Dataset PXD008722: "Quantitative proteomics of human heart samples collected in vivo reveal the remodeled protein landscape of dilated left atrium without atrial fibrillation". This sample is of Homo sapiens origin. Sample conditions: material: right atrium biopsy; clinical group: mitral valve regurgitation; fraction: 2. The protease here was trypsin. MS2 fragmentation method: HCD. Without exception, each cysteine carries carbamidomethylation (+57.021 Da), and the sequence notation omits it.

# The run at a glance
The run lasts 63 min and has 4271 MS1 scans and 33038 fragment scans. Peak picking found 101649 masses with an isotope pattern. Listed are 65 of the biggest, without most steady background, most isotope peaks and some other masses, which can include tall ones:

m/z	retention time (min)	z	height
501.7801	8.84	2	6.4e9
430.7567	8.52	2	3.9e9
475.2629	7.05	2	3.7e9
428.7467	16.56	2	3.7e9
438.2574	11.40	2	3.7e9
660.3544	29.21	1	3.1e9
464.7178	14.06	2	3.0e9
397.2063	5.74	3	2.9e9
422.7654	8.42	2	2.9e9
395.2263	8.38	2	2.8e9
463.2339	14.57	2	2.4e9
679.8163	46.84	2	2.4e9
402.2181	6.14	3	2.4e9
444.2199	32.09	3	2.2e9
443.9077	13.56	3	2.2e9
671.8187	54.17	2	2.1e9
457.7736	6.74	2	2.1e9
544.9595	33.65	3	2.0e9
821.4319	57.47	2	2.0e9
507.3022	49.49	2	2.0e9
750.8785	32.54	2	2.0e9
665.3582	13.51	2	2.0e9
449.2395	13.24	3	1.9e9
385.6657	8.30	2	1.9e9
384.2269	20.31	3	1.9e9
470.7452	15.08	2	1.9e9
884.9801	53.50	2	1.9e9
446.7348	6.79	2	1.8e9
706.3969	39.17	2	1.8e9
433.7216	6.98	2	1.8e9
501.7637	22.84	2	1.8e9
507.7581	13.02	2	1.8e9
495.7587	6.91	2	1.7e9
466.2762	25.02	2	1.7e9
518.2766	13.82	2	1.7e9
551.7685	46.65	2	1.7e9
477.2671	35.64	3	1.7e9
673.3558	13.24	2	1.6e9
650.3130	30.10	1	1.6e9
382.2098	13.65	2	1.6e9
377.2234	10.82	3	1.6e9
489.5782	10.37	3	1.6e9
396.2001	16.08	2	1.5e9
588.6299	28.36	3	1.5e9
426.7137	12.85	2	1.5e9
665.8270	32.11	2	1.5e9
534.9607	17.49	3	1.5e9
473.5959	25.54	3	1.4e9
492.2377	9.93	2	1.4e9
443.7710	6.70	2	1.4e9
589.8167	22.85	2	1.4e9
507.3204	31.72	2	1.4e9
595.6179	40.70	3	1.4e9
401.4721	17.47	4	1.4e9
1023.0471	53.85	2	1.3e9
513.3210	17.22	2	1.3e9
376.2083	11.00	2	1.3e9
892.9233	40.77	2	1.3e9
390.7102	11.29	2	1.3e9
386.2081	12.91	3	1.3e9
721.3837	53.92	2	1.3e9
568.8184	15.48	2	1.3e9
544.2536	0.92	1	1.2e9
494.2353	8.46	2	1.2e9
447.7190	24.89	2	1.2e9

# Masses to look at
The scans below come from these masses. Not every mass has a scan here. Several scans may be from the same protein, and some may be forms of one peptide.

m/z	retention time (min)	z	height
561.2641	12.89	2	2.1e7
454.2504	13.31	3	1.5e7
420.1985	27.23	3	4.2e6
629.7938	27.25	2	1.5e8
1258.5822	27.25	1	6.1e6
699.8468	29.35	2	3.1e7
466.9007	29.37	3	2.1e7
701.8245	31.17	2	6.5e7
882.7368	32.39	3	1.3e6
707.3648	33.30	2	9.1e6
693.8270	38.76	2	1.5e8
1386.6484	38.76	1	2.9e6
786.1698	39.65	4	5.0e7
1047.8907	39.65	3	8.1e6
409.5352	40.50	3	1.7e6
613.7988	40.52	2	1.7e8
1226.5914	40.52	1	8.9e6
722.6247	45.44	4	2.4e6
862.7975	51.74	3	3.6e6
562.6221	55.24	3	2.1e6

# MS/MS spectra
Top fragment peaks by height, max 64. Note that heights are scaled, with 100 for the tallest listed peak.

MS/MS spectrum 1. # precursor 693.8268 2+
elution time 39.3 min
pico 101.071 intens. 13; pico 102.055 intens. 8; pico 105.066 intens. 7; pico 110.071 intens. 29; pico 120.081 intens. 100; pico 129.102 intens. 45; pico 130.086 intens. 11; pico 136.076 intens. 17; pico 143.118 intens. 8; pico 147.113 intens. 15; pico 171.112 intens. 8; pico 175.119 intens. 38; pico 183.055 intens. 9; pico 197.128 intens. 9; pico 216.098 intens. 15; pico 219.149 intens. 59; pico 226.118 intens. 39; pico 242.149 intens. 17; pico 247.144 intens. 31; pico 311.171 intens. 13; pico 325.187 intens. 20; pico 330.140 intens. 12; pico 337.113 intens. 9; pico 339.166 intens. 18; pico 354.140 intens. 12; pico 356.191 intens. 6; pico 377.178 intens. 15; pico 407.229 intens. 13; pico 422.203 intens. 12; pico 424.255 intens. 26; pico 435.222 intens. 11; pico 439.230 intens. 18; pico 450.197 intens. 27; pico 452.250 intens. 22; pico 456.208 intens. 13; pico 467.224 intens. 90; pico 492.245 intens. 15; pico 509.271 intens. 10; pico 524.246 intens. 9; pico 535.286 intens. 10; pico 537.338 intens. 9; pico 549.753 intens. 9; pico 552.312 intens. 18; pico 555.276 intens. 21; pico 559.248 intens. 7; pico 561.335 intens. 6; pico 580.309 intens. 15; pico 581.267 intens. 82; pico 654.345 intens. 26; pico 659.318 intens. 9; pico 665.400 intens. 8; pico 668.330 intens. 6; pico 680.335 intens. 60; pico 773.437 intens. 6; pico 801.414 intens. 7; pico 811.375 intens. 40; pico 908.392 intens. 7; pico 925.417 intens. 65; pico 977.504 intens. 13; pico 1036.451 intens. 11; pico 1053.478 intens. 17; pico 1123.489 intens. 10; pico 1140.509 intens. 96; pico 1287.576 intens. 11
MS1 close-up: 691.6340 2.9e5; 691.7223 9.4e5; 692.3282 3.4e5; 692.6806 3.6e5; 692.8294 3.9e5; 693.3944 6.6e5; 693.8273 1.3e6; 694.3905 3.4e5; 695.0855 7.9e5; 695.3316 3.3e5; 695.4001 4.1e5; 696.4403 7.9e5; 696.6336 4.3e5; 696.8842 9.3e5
Assigned peaks: 101.071 immonium Q, 120.081 immonium F, 175.119 y1, 216.098 internal-SQ, 219.149 a2, 247.144 b2, 330.140 internal-SQN, 377.178 y3, 524.246 y4, 559.248 b5-NH3, 581.267 y5, 680.335 y6, 811.375 y7, 908.392 y8-NH3, 925.417 y8, 1036.451 y9-NH3, 1053.478 y9, 1123.489 y10-NH3, 1140.509 y10, 1287.576 y11
Sequences that fit:
1. VFSQNMVGFSDR, very high, 99%
Protein: Myosin-binding protein C, cardiac-type (MYBPC3, Q14896)

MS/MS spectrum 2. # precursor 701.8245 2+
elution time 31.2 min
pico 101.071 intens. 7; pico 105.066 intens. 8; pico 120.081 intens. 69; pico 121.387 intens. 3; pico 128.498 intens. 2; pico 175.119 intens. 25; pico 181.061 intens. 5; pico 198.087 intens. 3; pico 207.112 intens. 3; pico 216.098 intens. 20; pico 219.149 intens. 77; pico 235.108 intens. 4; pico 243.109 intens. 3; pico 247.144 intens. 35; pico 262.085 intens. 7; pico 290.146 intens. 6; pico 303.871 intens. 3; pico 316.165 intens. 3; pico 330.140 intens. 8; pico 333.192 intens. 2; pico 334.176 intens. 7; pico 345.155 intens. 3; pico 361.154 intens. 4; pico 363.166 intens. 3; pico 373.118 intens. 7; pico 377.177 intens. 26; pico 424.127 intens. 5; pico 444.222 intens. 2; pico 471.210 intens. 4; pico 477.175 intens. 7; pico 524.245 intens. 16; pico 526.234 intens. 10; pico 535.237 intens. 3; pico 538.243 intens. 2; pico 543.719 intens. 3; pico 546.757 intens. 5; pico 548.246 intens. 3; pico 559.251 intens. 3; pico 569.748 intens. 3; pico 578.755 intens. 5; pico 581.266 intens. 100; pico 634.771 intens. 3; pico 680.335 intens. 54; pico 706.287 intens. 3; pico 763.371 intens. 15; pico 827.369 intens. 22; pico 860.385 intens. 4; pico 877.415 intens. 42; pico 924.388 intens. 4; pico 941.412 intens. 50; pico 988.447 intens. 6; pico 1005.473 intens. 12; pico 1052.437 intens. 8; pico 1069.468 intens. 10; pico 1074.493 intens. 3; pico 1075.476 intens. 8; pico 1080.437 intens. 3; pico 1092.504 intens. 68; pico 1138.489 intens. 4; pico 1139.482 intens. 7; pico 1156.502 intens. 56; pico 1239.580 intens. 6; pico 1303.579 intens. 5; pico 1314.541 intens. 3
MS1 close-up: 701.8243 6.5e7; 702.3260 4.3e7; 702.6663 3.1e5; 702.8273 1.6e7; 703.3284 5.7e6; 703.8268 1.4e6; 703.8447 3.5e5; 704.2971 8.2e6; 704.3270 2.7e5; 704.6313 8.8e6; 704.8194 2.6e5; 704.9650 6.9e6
Compared with scan 1, this peptide measures about 16.00 Da heavier. The peaks in common include scan 1's b2, y1, y3, y4, y5 and y6. Moved by the same mass: scan 1's y7 to 827.369, y8 to 941.412, y9 to 1069.468, y10 to 1156.502, y11 to 1303.579.
Assigned peaks: 101.071 immonium Q, 120.081 immonium F, 175.119 y1, 198.087 internal-SQ-H2O, 207.112 internal-FS-CO, 216.098 internal-SQ, 219.149 a2, 235.108 internal-FS, 243.109 internal-QN, 247.144 b2, 262.085 internal-NM[Oxidation], 290.146 y2, 316.165 b3-H2O, 330.140 internal-SQN, 334.176 b3, 345.155 internal-FSQ-H2O, 361.154 internal-NM[Oxidation]V, 363.166 internal-FSQ, 377.177 y3, 444.222 b4-H2O, 471.210 y8(2+), 477.175 internal-SQNM[Oxidation], 524.245 y4, 526.234 y9-H2O(2+), 535.237 y9(2+), 546.757 y10-CH4SO(2+), 559.251 b5-NH3, 569.748 y10-H2O(2+), 578.755 y10(2+), 581.266 y5, 680.335 y6, 706.287 b6-NH3, 763.371 y7-CH4SO, 827.369 y7, 877.415 y8-CH4SO, 924.388 y8-NH3, 941.412 y8, 1005.473 y9-CH4SO, 1052.437 y9-NH3, 1069.468 y9, 1092.504 y10-CH4SO, 1138.489 y10-H2O, 1139.482 y10-NH3, 1156.502 y10, 1239.580 y11-CH4SO, 1303.579 y11
Sequences that fit:
1. VFSQNM[Oxidation]VGFSDR, very high, 99%
Protein: Myosin-binding protein C, cardiac-type (MYBPC3, Q14896)

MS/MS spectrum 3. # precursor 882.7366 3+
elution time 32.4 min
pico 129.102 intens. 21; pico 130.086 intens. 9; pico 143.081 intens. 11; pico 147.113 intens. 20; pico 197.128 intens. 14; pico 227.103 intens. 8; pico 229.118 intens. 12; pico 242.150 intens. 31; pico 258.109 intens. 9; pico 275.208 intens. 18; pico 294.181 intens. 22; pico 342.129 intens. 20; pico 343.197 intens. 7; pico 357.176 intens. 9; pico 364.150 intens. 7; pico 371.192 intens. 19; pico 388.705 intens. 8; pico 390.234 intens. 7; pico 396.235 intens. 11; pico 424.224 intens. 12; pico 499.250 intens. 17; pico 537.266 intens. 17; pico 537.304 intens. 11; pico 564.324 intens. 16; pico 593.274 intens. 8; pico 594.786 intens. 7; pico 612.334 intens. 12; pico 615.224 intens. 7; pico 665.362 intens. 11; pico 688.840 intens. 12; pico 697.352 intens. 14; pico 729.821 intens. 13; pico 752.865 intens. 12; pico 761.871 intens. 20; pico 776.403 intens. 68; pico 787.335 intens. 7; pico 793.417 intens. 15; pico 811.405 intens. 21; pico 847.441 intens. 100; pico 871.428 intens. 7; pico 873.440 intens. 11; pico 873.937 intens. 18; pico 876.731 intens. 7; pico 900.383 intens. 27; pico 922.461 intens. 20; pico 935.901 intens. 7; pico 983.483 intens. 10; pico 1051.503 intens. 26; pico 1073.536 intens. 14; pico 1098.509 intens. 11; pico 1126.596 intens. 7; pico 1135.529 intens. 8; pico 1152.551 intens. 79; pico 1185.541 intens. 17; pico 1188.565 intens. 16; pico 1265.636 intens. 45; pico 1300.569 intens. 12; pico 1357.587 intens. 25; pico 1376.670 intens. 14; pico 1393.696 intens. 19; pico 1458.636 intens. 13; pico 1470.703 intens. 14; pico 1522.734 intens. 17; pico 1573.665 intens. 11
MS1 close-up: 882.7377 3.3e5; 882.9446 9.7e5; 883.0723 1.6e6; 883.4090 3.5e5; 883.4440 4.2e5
Assigned peaks: 129.102 y1-H2O, 130.086 y1-NH3, 147.113 y1, 227.103 internal-PE, 275.208 y2, 342.129 internal-PED, 388.705 b8(2+), 390.234 y3, 396.235 b4, 424.224 b9(2+), 537.266 b11(2+), 537.304 y4, 564.324 b6, 593.274 y9(2+), 594.786 b12(2+), 615.224 internal-PEDTGD, 729.821 y12(2+), 776.403 b8, 787.335 y13(2+), 847.441 b9, 876.731 precursor-H2O(3+), 900.383 y15(2+), 935.901 y16(2+), 983.483 y7, 1073.536 b11, 1098.509 y8, 1185.541 y9, 1188.565 b12, 1300.569 y10, 1357.587 y11, 1458.636 y12, 1573.665 y13
Sequences that fit:
1. APARPAPDAPEDTGDSDEW[Dioxidation]VFDKK, high, 85%
Protein: Myosin-binding protein C, cardiac-type (MYBPC3, Q14896)

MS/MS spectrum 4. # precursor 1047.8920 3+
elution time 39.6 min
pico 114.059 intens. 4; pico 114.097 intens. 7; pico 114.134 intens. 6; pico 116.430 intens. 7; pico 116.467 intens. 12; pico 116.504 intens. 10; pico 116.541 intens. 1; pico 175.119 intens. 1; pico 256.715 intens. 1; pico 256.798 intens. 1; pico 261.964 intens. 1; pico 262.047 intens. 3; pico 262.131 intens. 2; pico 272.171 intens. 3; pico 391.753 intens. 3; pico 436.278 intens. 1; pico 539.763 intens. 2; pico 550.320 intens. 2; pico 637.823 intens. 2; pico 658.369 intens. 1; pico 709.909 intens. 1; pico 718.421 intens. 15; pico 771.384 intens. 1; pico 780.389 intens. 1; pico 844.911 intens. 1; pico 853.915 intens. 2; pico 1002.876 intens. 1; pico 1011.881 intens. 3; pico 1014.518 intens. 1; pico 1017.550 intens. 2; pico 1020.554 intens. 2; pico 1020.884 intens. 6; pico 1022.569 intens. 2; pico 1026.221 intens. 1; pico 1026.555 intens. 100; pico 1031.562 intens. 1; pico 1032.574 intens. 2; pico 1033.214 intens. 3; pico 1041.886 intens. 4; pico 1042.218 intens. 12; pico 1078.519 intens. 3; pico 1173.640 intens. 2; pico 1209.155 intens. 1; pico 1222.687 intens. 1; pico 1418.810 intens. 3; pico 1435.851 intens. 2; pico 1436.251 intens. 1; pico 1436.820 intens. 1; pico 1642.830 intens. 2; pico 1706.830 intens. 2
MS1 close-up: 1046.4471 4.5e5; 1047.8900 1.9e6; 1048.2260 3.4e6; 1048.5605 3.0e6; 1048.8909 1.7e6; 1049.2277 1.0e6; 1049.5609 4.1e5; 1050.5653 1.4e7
Assigned peaks: 175.119 y1, 272.171 y2, 391.753 y6(2+), 539.763 b11(2+), 637.823 b13(2+), 709.909 y12-NH3(2+), 718.421 y12(2+), 780.389 b16-H2O(2+), 844.911 b17-H2O(2+), 853.915 b17(2+), 1014.518 b11-CH4SO, 1022.569 y8-NH3, 1026.555 precursor-CH4SO(3+), 1032.574 y18(2+), 1041.886 precursor-H2O(3+), 1042.218 precursor-NH3(3+), 1078.519 b11, 1173.640 y22(2+), 1209.155 y23(2+), 1222.687 y10-NH3, 1418.810 y12-NH3, 1642.830 b17-CH4SO, 1706.830 b17
Sequences that fit:
1. VRAHNM[Oxidation]AGPGAPVTTTEPVTVQEILQRPR, high, 90%
Protein: Myosin-binding protein C, cardiac-type (MYBPC3, Q14896)

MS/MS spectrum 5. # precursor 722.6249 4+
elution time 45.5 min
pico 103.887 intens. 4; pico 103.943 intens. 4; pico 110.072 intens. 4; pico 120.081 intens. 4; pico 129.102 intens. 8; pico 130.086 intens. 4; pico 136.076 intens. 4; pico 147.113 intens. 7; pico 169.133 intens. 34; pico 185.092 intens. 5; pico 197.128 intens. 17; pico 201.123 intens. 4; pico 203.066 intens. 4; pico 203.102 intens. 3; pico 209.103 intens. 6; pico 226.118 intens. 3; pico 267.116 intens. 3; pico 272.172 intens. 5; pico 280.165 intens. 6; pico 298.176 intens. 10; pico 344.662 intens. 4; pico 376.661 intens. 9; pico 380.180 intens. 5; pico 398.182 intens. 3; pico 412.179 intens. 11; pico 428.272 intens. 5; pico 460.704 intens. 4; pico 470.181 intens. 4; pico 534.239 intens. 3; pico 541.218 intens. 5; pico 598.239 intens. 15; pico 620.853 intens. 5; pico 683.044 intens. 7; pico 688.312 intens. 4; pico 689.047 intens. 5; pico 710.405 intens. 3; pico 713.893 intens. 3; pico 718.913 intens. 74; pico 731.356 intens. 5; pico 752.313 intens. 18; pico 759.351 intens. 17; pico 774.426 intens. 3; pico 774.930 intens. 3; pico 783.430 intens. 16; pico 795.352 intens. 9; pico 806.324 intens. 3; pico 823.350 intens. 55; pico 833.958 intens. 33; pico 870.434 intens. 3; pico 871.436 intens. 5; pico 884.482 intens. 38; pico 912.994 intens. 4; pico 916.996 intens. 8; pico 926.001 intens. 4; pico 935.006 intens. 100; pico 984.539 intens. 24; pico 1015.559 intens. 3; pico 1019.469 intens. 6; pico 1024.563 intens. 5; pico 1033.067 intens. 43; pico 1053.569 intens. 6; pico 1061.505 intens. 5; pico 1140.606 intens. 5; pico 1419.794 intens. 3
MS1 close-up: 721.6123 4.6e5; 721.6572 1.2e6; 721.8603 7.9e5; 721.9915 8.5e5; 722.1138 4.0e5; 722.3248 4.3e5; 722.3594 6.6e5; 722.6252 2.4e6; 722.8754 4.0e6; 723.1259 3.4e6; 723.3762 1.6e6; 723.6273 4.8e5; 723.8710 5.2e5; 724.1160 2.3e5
Assigned peaks: 110.072 immonium H, 169.133 internal-PV-CO, 185.092 internal-TT-H2O, 197.128 internal-PV, 201.123 internal-VT, 203.102 internal-TT, 209.103 b2, 226.118 internal-AGP, 272.172 y2, 280.165 internal-PVT-H2O, 298.176 internal-PVT, 376.661 b8(2+), 412.179 b9(2+), 428.272 y3, 460.704 b10(2+), 470.181 b4, 534.239 b6-CH4SO, 541.218 b5, 598.239 b6, 620.853 y10(2+), 688.312 b8-CH4SO, 689.047 y18(3+), 710.405 y12-NH3(2+), 718.913 y12(2+), 752.313 b8, 759.351 b9-CH4SO, 774.426 y13-H2O(2+), 774.930 y13-H2O(2+) isotope, 783.430 y13(2+), 795.352 a9, 806.324 b9-NH3, 823.350 b9, 833.958 y14(2+), 884.482 y15(2+), 926.001 y16-H2O(2+), 935.006 y16(2+), 984.539 y17(2+), 1019.469 b11, 1033.067 y18(2+), 1419.794 y12-NH3
Sequences that fit:
1. AHNM[Oxidation]AGPGAPVTTTEPVTVQEILQ[Deamidated]RPR, low, 50%
2. AHNM[Oxidation]AGPGAPVTTTEPVTVQ[Deamidated]EILQRPR, low, 45%
The site of the modification is ambiguous.
Protein: Myosin-binding protein C, cardiac-type (MYBPC3, Q14896)

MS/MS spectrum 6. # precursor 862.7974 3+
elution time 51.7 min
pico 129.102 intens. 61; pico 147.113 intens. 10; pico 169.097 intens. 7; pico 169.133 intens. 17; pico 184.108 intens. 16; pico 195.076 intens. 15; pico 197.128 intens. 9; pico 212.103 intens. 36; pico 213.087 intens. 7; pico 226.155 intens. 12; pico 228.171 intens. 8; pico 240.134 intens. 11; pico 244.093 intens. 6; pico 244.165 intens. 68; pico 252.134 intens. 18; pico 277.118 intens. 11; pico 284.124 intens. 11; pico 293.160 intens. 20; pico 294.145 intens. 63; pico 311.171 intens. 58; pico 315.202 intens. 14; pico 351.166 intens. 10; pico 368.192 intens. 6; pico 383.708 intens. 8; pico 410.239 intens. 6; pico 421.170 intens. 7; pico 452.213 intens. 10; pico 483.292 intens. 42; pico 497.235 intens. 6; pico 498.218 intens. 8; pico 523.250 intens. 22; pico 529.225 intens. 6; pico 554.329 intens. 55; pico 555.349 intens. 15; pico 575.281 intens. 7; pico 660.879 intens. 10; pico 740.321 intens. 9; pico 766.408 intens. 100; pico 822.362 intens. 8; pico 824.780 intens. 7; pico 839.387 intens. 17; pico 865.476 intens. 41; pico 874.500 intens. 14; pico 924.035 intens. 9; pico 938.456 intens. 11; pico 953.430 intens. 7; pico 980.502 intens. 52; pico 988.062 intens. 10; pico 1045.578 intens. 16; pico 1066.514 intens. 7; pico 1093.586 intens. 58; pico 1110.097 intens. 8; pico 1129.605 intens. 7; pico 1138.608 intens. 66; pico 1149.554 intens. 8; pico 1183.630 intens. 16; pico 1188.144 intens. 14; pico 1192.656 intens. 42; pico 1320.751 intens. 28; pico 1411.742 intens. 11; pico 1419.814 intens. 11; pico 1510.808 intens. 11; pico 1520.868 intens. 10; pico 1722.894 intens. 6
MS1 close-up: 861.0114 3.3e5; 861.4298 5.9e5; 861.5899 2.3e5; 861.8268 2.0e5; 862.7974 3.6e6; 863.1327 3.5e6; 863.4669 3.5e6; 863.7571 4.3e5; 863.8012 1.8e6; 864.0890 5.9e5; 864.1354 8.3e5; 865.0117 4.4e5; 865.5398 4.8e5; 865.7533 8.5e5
Assigned peaks: 129.102 y1-H2O, 147.113 y1, 169.097 internal-AP, 169.133 internal-PV-CO, 184.108 a2, 195.076 b2-NH3, 197.128 internal-PV, 212.103 b2, 213.087 internal-PD, 226.155 y2-H2O, 228.171 internal-VK, 240.134 internal-APA, 244.093 internal-DQ, 244.165 y2, 284.124 internal-PDA, 293.160 b3-H2O, 294.145 b3-NH3, 311.171 b3, 315.202 y3, 351.166 b4-NH3, 368.192 b4, 383.708 y8(2+), 452.213 internal-PDAPA, 483.292 y5, 497.235 b5, 498.218 internal-PVGED, 523.250 internal-PDAPAA, 554.329 y6, 660.879 y13(2+), 740.321 b7, 766.408 y8, 822.362 b8-NH3, 824.780 y24(3+), 839.387 b8, 865.476 y9, 874.500 y17(2+), 924.035 y18(2+), 953.430 b9, 980.502 y10, 988.062 y19(2+), 1045.578 y20(2+), 1066.514 b10, 1093.586 y11, 1110.097 y21(2+), 1129.605 y22-H2O(2+), 1138.608 y22(2+), 1149.554 b11-H2O, 1188.144 y23(2+), 1192.656 y12, 1320.751 y13, 1419.814 y14, 1520.868 y15
Sequences that fit:
1. NPVGEDQVNLTVKVIDVPDAPAAPK, very high, 99%
Protein: Myosin-binding protein C, cardiac-type (MYBPC3, Q14896)

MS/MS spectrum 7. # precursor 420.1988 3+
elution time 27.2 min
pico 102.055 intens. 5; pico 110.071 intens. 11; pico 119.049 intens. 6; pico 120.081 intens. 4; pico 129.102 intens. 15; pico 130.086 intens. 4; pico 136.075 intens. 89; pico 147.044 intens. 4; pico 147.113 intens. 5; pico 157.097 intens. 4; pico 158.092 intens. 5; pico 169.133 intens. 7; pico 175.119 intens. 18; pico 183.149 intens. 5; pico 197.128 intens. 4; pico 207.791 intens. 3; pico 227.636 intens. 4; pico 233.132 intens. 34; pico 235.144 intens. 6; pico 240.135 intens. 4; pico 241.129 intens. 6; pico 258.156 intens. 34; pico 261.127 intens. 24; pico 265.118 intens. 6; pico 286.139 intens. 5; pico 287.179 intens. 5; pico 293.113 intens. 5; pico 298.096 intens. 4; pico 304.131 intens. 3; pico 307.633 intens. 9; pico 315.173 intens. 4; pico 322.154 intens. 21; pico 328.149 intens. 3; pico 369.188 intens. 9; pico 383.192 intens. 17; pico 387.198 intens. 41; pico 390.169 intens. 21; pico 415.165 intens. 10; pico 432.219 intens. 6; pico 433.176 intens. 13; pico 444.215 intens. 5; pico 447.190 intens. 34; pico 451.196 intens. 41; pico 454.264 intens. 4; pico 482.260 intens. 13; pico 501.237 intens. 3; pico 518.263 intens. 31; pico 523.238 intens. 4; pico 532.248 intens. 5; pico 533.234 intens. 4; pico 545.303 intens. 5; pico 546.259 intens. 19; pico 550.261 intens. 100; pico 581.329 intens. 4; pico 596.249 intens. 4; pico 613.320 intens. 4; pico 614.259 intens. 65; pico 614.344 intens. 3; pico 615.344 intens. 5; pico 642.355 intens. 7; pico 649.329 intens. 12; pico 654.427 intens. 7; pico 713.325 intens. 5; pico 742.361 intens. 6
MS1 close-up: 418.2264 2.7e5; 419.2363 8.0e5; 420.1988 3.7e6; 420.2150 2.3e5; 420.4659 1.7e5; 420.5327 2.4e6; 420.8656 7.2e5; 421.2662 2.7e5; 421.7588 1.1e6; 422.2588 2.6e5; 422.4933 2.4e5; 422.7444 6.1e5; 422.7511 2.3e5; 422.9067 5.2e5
Assigned peaks: 102.055 immonium E, 129.102 internal-GV-CO, 136.075 immonium Y, 157.097 internal-GV, 158.092 y1-NH3, 175.119 y1, 197.128 b2-CH4SO, 233.132 a2, 258.156 y2-CH4SO, 261.127 b2, 265.118 internal-YE-CO, 286.139 internal-EGV, 293.113 internal-YE, 307.633 y4(2+), 322.154 y2, 383.192 b4-CH4SO, 387.198 y3-CH4SO, 390.169 b3, 447.190 b4, 451.196 y3, 482.260 b5-CH4SO, 518.263 a5, 546.259 b5, 550.261 y4-CH4SO, 581.329 b6-CH4SO, 596.249 y4-H2O, 614.259 y4, 649.329 y5-CH4SO, 713.325 y5
Sequences that fit:
1. M[Oxidation]IEGVVYEM[Oxidation]R, very high, 99%
Protein: Myosin-binding protein C, cardiac-type (MYBPC3, Q14896)

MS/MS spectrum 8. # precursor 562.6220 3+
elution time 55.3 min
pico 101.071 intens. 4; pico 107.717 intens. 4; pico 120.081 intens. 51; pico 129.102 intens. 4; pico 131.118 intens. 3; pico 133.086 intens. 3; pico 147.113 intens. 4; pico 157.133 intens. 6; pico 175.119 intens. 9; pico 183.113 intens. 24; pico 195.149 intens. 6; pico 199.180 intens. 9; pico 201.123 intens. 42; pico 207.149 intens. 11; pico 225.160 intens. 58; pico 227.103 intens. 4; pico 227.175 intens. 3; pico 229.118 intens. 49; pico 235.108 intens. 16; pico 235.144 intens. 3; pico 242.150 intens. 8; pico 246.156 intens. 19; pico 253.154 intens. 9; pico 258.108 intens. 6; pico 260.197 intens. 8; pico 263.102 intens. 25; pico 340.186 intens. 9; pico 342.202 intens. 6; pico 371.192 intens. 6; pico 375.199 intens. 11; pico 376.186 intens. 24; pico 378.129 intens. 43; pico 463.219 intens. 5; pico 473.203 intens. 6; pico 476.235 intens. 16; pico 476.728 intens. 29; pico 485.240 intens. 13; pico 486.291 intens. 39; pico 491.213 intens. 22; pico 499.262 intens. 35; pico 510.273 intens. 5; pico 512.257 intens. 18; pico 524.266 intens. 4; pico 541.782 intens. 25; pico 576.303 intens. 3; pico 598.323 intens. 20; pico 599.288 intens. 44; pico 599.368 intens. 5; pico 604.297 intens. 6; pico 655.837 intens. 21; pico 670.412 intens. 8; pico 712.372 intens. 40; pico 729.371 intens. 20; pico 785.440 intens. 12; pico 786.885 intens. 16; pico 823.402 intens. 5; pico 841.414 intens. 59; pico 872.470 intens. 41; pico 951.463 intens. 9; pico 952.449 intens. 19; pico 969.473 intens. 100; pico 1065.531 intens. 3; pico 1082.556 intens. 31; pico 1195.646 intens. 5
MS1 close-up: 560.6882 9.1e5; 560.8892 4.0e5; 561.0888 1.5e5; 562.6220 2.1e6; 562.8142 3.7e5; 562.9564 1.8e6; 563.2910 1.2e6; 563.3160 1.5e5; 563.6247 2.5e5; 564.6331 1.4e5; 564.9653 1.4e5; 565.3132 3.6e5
Assigned peaks: 101.071 immonium Q, 120.081 immonium F, 175.119 y1, 199.180 internal-LI-CO, 201.123 a2, 227.175 internal-LI, 229.118 b2, 235.108 internal-N[Deamidated]F-CO, 242.150 internal-IQ, 246.156 y2, 258.108 internal-QE, 263.102 internal-N[Deamidated]F, 342.202 internal-DLI, 371.192 internal-IQE, 375.199 y3, 376.186 b3, 378.129 internal-N[Deamidated]FD, 463.219 a4, 473.203 b4-H2O, 476.235 y8-H2O(2+), 476.728 y8-NH3(2+), 485.240 y8(2+), 491.213 b4, 512.257 y4, 541.782 y9(2+), 576.303 a5, 598.323 y10(2+), 599.288 y5, 604.297 b5, 655.837 y11(2+), 712.372 y6, 729.371 y12(2+), 786.885 y13(2+), 823.402 y7-H2O, 841.414 y7, 951.463 y8-H2O, 952.449 y8-NH3, 969.473 y8, 1065.531 y9-NH3, 1082.556 y9, 1195.646 y10
Sequences that fit:
1. LN[Deamidated]FDLIQELSHEAR, very high, 99%
Protein: Myosin-binding protein C, cardiac-type (MYBPC3, Q14896)

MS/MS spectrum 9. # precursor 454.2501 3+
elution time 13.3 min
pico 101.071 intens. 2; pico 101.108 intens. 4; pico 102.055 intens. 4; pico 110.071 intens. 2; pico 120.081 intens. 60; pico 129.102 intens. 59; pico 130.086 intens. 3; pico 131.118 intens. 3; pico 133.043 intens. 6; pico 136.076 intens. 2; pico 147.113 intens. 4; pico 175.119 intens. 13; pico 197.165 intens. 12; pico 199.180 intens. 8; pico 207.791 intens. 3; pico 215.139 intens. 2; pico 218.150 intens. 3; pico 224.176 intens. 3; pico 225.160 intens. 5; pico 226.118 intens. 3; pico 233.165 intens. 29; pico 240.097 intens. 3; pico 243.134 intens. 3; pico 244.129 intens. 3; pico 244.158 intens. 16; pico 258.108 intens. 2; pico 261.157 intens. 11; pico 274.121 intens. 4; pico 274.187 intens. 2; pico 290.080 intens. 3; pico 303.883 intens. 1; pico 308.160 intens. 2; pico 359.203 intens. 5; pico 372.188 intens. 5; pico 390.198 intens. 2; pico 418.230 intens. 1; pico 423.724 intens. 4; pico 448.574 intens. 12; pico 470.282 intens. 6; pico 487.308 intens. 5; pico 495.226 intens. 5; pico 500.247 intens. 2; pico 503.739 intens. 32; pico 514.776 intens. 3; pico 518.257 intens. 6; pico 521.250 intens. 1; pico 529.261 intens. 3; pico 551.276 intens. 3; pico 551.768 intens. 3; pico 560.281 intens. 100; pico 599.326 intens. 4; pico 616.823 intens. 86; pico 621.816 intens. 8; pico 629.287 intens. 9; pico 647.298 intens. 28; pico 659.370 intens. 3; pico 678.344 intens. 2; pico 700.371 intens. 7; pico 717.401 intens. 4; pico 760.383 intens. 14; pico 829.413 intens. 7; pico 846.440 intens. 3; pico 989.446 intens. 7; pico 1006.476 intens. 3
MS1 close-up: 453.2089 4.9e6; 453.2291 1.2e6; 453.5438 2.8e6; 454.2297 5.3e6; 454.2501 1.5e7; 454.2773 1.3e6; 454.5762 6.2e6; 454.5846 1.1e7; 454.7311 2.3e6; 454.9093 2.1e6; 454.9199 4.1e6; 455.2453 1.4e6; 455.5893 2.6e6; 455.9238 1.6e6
Assigned peaks: 101.108 a1, 102.055 immonium E, 133.043 immonium C(cam), 175.119 y1, 224.176 b2-H2O, 225.160 b2-NH3, 244.158 y4(2+), 274.121 internal-LC, 274.187 y2, 290.080 internal-CE, 359.203 y6(2+), 423.724 y7(2+), 448.574 precursor-NH3(3+), 470.282 y4-NH3, 487.308 y4, 495.226 y8-NH3(2+), 503.739 y8(2+), 551.276 y9-H2O(2+), 551.768 y9-NH3(2+), 560.281 y9(2+), 599.326 y5-NH3, 616.823 y10(2+), 700.371 y6-NH3, 717.401 y6, 829.413 y7-NH3, 846.440 y7, 989.446 y8-NH3, 1006.476 y8
Sequences that fit:
1. KLLCETEGRVR, very high, 99%
Protein: Myosin-binding protein C, cardiac-type (MYBPC3, Q14896)

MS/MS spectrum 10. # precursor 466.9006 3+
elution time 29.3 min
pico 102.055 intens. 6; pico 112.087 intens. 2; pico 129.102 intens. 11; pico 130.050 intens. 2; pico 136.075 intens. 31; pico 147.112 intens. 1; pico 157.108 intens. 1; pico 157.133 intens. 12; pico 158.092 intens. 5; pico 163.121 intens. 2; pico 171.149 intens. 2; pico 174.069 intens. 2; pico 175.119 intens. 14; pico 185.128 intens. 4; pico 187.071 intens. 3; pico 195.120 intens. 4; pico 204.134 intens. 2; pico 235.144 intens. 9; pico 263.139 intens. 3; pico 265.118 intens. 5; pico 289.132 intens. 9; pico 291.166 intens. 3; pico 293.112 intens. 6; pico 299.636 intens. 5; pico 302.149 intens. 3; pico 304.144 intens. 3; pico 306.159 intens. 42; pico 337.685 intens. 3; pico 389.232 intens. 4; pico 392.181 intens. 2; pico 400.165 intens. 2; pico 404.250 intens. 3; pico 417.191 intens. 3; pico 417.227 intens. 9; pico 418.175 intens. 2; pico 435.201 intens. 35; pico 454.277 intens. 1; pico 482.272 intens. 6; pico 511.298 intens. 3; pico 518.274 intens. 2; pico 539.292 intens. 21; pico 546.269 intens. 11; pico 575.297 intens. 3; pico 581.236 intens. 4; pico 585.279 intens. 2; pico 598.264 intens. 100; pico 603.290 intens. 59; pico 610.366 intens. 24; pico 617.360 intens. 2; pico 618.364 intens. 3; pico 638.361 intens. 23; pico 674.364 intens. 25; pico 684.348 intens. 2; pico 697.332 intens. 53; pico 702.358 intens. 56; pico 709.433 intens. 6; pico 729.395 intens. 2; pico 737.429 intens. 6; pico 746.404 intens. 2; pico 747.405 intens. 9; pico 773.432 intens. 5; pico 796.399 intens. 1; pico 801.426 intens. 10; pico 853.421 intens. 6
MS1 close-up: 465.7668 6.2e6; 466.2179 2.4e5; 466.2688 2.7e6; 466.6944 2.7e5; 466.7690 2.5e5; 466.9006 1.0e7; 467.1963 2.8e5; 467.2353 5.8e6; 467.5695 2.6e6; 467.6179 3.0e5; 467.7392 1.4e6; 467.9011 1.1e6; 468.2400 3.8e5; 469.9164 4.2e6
Assigned peaks: 102.055 immonium E, 112.087 immonium R-NH3, 136.075 immonium Y, 157.108 y1-H2O, 158.092 y1-NH3, 175.119 y1, 187.071 internal-EG, 235.144 internal-VY-CO, 263.139 internal-VY, 265.118 internal-YE-CO, 289.132 y2-NH3, 293.112 internal-YE, 299.636 y4(2+), 302.149 b5(2+), 304.144 b2, 306.159 y2, 389.232 a3, 392.181 internal-VYE, 417.191 y3-H2O, 417.227 b3, 418.175 y3-NH3, 435.201 y3, 482.272 b4-CH4SO, 518.274 a4, 539.292 b5-CH4SO, 546.269 b4, 575.297 a5, 581.236 y4-NH3, 585.279 b5-H2O, 598.264 y4, 603.290 b5, 638.361 b6-CH4SO, 674.364 a6, 684.348 b6-H2O, 697.332 y5, 702.358 b6, 737.429 b7-CH4SO, 773.432 a7, 796.399 y6, 801.426 b7, 853.421 y7
Sequences that fit:
1. RM[Oxidation]IEGVVYEMR, very high, 99%
Protein: Myosin-binding protein C, cardiac-type (MYBPC3, Q14896)
Likely interfering peptide: ALENVLSGK [z=2] - 147.112 y1, 185.128 b2, 204.134 y2, 291.166 y3, 404.250 y4, 617.360 y6, 746.404 y7

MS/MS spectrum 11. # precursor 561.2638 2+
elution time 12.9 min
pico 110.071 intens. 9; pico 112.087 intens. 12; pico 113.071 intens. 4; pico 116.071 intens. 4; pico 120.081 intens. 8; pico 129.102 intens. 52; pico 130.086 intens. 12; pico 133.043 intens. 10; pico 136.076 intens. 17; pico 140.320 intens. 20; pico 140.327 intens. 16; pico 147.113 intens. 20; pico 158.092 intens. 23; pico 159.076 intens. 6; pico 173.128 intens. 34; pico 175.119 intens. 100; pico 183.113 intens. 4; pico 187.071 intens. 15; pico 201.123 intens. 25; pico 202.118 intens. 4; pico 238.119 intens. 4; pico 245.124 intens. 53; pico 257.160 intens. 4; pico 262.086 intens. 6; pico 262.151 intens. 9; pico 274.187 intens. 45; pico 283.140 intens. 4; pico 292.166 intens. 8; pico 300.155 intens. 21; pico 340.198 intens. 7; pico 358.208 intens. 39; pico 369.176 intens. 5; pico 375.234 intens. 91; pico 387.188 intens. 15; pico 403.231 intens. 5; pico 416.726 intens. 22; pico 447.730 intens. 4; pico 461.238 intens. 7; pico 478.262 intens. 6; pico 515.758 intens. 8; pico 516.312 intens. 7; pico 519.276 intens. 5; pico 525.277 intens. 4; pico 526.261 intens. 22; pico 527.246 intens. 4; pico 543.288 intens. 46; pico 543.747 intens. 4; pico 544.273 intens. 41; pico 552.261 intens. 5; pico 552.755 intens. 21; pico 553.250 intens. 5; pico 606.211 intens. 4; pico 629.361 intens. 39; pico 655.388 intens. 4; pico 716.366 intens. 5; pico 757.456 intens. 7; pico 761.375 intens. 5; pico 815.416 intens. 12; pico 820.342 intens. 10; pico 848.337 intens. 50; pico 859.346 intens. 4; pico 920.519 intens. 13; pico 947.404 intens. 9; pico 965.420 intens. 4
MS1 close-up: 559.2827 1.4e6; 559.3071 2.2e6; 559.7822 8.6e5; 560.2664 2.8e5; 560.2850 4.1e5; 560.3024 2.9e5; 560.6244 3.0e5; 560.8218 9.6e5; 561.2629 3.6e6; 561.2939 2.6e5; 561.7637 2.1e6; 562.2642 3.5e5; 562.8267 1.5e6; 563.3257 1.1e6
Assigned peaks: 112.087 immonium R-NH3, 133.043 a1, 158.092 y1-NH3, 175.119 y1, 257.160 y2-NH3, 262.086 a2, 274.187 y2, 403.231 y3, 416.726 y6(2+), 516.312 y4, 552.261 precursor-H2O(2+), 606.211 b4, 655.388 y5-NH3, 815.416 y6-NH3, 820.342 a6, 848.337 b6, 947.404 b7
Sequences that fit:
1. CECRLEVR, very high, 99%
Protein: Myosin-binding protein C, cardiac-type (MYBPC3, Q14896)

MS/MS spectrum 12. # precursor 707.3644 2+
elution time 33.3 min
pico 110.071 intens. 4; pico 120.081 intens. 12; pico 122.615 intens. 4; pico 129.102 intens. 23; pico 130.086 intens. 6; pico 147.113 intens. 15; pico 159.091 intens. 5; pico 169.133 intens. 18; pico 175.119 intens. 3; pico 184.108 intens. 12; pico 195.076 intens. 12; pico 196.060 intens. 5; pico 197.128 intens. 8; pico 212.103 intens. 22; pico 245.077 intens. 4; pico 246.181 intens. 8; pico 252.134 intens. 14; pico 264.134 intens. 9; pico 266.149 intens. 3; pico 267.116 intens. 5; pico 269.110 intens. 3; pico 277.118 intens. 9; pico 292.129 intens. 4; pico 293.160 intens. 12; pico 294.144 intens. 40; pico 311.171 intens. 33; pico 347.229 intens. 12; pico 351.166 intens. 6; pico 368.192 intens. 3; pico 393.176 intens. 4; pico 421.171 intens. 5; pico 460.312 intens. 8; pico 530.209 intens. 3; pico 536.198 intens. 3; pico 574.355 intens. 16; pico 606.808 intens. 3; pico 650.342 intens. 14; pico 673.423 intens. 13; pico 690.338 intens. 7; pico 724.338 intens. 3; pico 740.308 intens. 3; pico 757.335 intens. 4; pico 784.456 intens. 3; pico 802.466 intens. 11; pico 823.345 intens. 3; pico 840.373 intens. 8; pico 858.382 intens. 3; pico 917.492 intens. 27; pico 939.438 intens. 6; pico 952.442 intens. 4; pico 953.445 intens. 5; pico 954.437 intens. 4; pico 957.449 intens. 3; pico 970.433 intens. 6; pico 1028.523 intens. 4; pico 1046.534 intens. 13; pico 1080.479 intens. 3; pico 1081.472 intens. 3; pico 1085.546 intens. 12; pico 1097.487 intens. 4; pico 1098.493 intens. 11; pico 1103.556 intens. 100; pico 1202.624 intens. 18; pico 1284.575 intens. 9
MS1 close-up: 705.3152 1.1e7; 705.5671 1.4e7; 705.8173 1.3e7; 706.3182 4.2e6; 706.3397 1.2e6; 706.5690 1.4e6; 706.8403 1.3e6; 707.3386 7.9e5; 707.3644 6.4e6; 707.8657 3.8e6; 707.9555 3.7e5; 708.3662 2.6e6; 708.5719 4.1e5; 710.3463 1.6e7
Compared with scan 6, the neutral mass is about 1172.66 Da lighter. Recurring here: that scan's b2, b3, b4 and y1.
Assigned peaks: 129.102 y1-H2O, 130.086 y1-NH3, 147.113 y1, 169.133 internal-PV-CO, 184.108 a2, 195.076 b2-NH3, 197.128 internal-PV, 212.103 b2, 245.077 internal-ED, 246.181 y2, 293.160 b3-H2O, 294.144 b3-NH3, 311.171 b3, 347.229 y3, 351.166 b4-NH3, 368.192 b4, 460.312 y4, 574.355 y5, 650.342 y12(2+), 673.423 y6, 784.456 y7-H2O, 802.466 y7, 823.345 b8-NH3, 840.373 b8, 917.492 y8, 1028.523 y9-H2O, 1046.534 y9, 1085.546 y10-H2O, 1103.556 y10, 1202.624 y11
Sequences that fit:
1. NPVGEDQ[Deamidated]VNLTVK, very high, 99%
Protein: Myosin-binding protein C, cardiac-type (MYBPC3, Q14896)

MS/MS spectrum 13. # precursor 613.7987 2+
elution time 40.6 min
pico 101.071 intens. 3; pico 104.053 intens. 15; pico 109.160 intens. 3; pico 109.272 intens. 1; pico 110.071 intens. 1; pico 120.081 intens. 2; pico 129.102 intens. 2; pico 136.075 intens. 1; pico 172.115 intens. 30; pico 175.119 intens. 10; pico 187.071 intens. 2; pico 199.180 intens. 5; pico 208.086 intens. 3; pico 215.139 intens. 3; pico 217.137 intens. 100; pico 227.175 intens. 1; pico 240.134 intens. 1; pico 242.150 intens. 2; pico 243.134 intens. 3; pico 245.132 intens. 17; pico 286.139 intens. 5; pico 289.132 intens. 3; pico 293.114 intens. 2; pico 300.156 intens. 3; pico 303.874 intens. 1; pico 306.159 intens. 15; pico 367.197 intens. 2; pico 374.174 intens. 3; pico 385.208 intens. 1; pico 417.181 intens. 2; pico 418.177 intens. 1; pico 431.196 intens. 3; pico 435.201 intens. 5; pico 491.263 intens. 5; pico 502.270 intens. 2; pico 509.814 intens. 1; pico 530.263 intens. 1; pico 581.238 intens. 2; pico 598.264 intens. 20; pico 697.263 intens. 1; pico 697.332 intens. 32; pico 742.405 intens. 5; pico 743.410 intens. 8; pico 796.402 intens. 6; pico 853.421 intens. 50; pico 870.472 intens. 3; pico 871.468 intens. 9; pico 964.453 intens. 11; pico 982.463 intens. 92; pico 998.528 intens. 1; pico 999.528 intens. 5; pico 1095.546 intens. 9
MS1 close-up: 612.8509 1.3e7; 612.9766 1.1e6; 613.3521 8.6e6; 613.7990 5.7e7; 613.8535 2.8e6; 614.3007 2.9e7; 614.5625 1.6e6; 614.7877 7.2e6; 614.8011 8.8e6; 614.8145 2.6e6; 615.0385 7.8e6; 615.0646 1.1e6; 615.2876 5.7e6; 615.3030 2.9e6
Compared with scan 10, the neutral mass is about 172.10 Da lighter. Shared peaks include scan 10's y1, y2, y3, y4, y5, y6 and y7. Moved by the same mass: scan 10's b3 to 245.132 (b2 here), b4 to 374.174 (b3 here), b5 to 431.196 (b4 here), b6 to 530.263 (b5 here).
Assigned peaks: 104.053 immonium M, 136.075 immonium Y, 175.119 y1, 187.071 internal-EG, 215.139 internal-IE-CO, 217.137 a2, 243.134 internal-IE, 245.132 b2, 286.139 internal-EGV, 289.132 y2-NH3, 293.114 internal-YE, 300.156 internal-IEG, 306.159 y2, 374.174 b3, 385.208 internal-EGVV, 418.177 y3-NH3, 431.196 b4, 435.201 y3, 502.270 a5, 530.263 b5, 581.238 y4-NH3, 598.264 y4, 697.332 y5, 796.402 y6, 853.421 y7, 964.453 y8-H2O, 982.463 y8, 1095.546 y9
Sequences that fit:
1. MIEGVVYEMR, very high, 99%
Protein: Myosin-binding protein C, cardiac-type (MYBPC3, Q14896)

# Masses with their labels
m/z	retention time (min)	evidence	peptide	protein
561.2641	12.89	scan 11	CECRLEVR	MYBPC3
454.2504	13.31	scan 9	KLLCETEGRVR	MYBPC3
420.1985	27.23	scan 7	M[Oxidation]IEGVVYEM[Oxidation]R	MYBPC3
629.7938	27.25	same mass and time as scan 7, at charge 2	M[Oxidation]IEGVVYEM[Oxidation]R	MYBPC3
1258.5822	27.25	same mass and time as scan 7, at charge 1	M[Oxidation]IEGVVYEM[Oxidation]R	MYBPC3
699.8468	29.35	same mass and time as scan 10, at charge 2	RM[Oxidation]IEGVVYEMR	MYBPC3
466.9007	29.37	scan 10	RM[Oxidation]IEGVVYEMR	MYBPC3
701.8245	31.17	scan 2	VFSQNM[Oxidation]VGFSDR	MYBPC3
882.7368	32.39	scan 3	APARPAPDAPEDTGDSDEW[Dioxidation]VFDKK	MYBPC3
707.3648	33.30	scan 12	NPVGEDQ[Deamidated]VNLTVK	MYBPC3
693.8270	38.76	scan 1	VFSQNMVGFSDR	MYBPC3
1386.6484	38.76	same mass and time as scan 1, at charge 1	VFSQNMVGFSDR	MYBPC3
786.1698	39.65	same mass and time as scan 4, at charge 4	VRAHNM[Oxidation]AGPGAPVTTTEPVTVQEILQRPR	MYBPC3
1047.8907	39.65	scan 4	VRAHNM[Oxidation]AGPGAPVTTTEPVTVQEILQRPR	MYBPC3
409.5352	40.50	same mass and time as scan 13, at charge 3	MIEGVVYEMR	MYBPC3
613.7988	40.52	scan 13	MIEGVVYEMR	MYBPC3
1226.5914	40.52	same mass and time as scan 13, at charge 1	MIEGVVYEMR	MYBPC3
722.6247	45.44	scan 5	AHNM[Oxidation]AGPGAPVTTTEPVTVQEILQ[Deamidated]RPR (site uncertain)	MYBPC3
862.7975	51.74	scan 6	NPVGEDQVNLTVKVIDVPDAPAAPK	MYBPC3
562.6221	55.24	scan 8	LN[Deamidated]FDLIQELSHEAR	MYBPC3

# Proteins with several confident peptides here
- Scans 1, 2, 3, 4, 5, 6, 7, 8, 9, 10, 11, 12 and 13: 11 peptides of Myosin-binding protein C, cardiac-type (MYBPC3, Q14896). These scans cover residues 693-726, 755-779, 821-845, 944-972, 1139-1150 and 1264-1271 of its 1274 residues.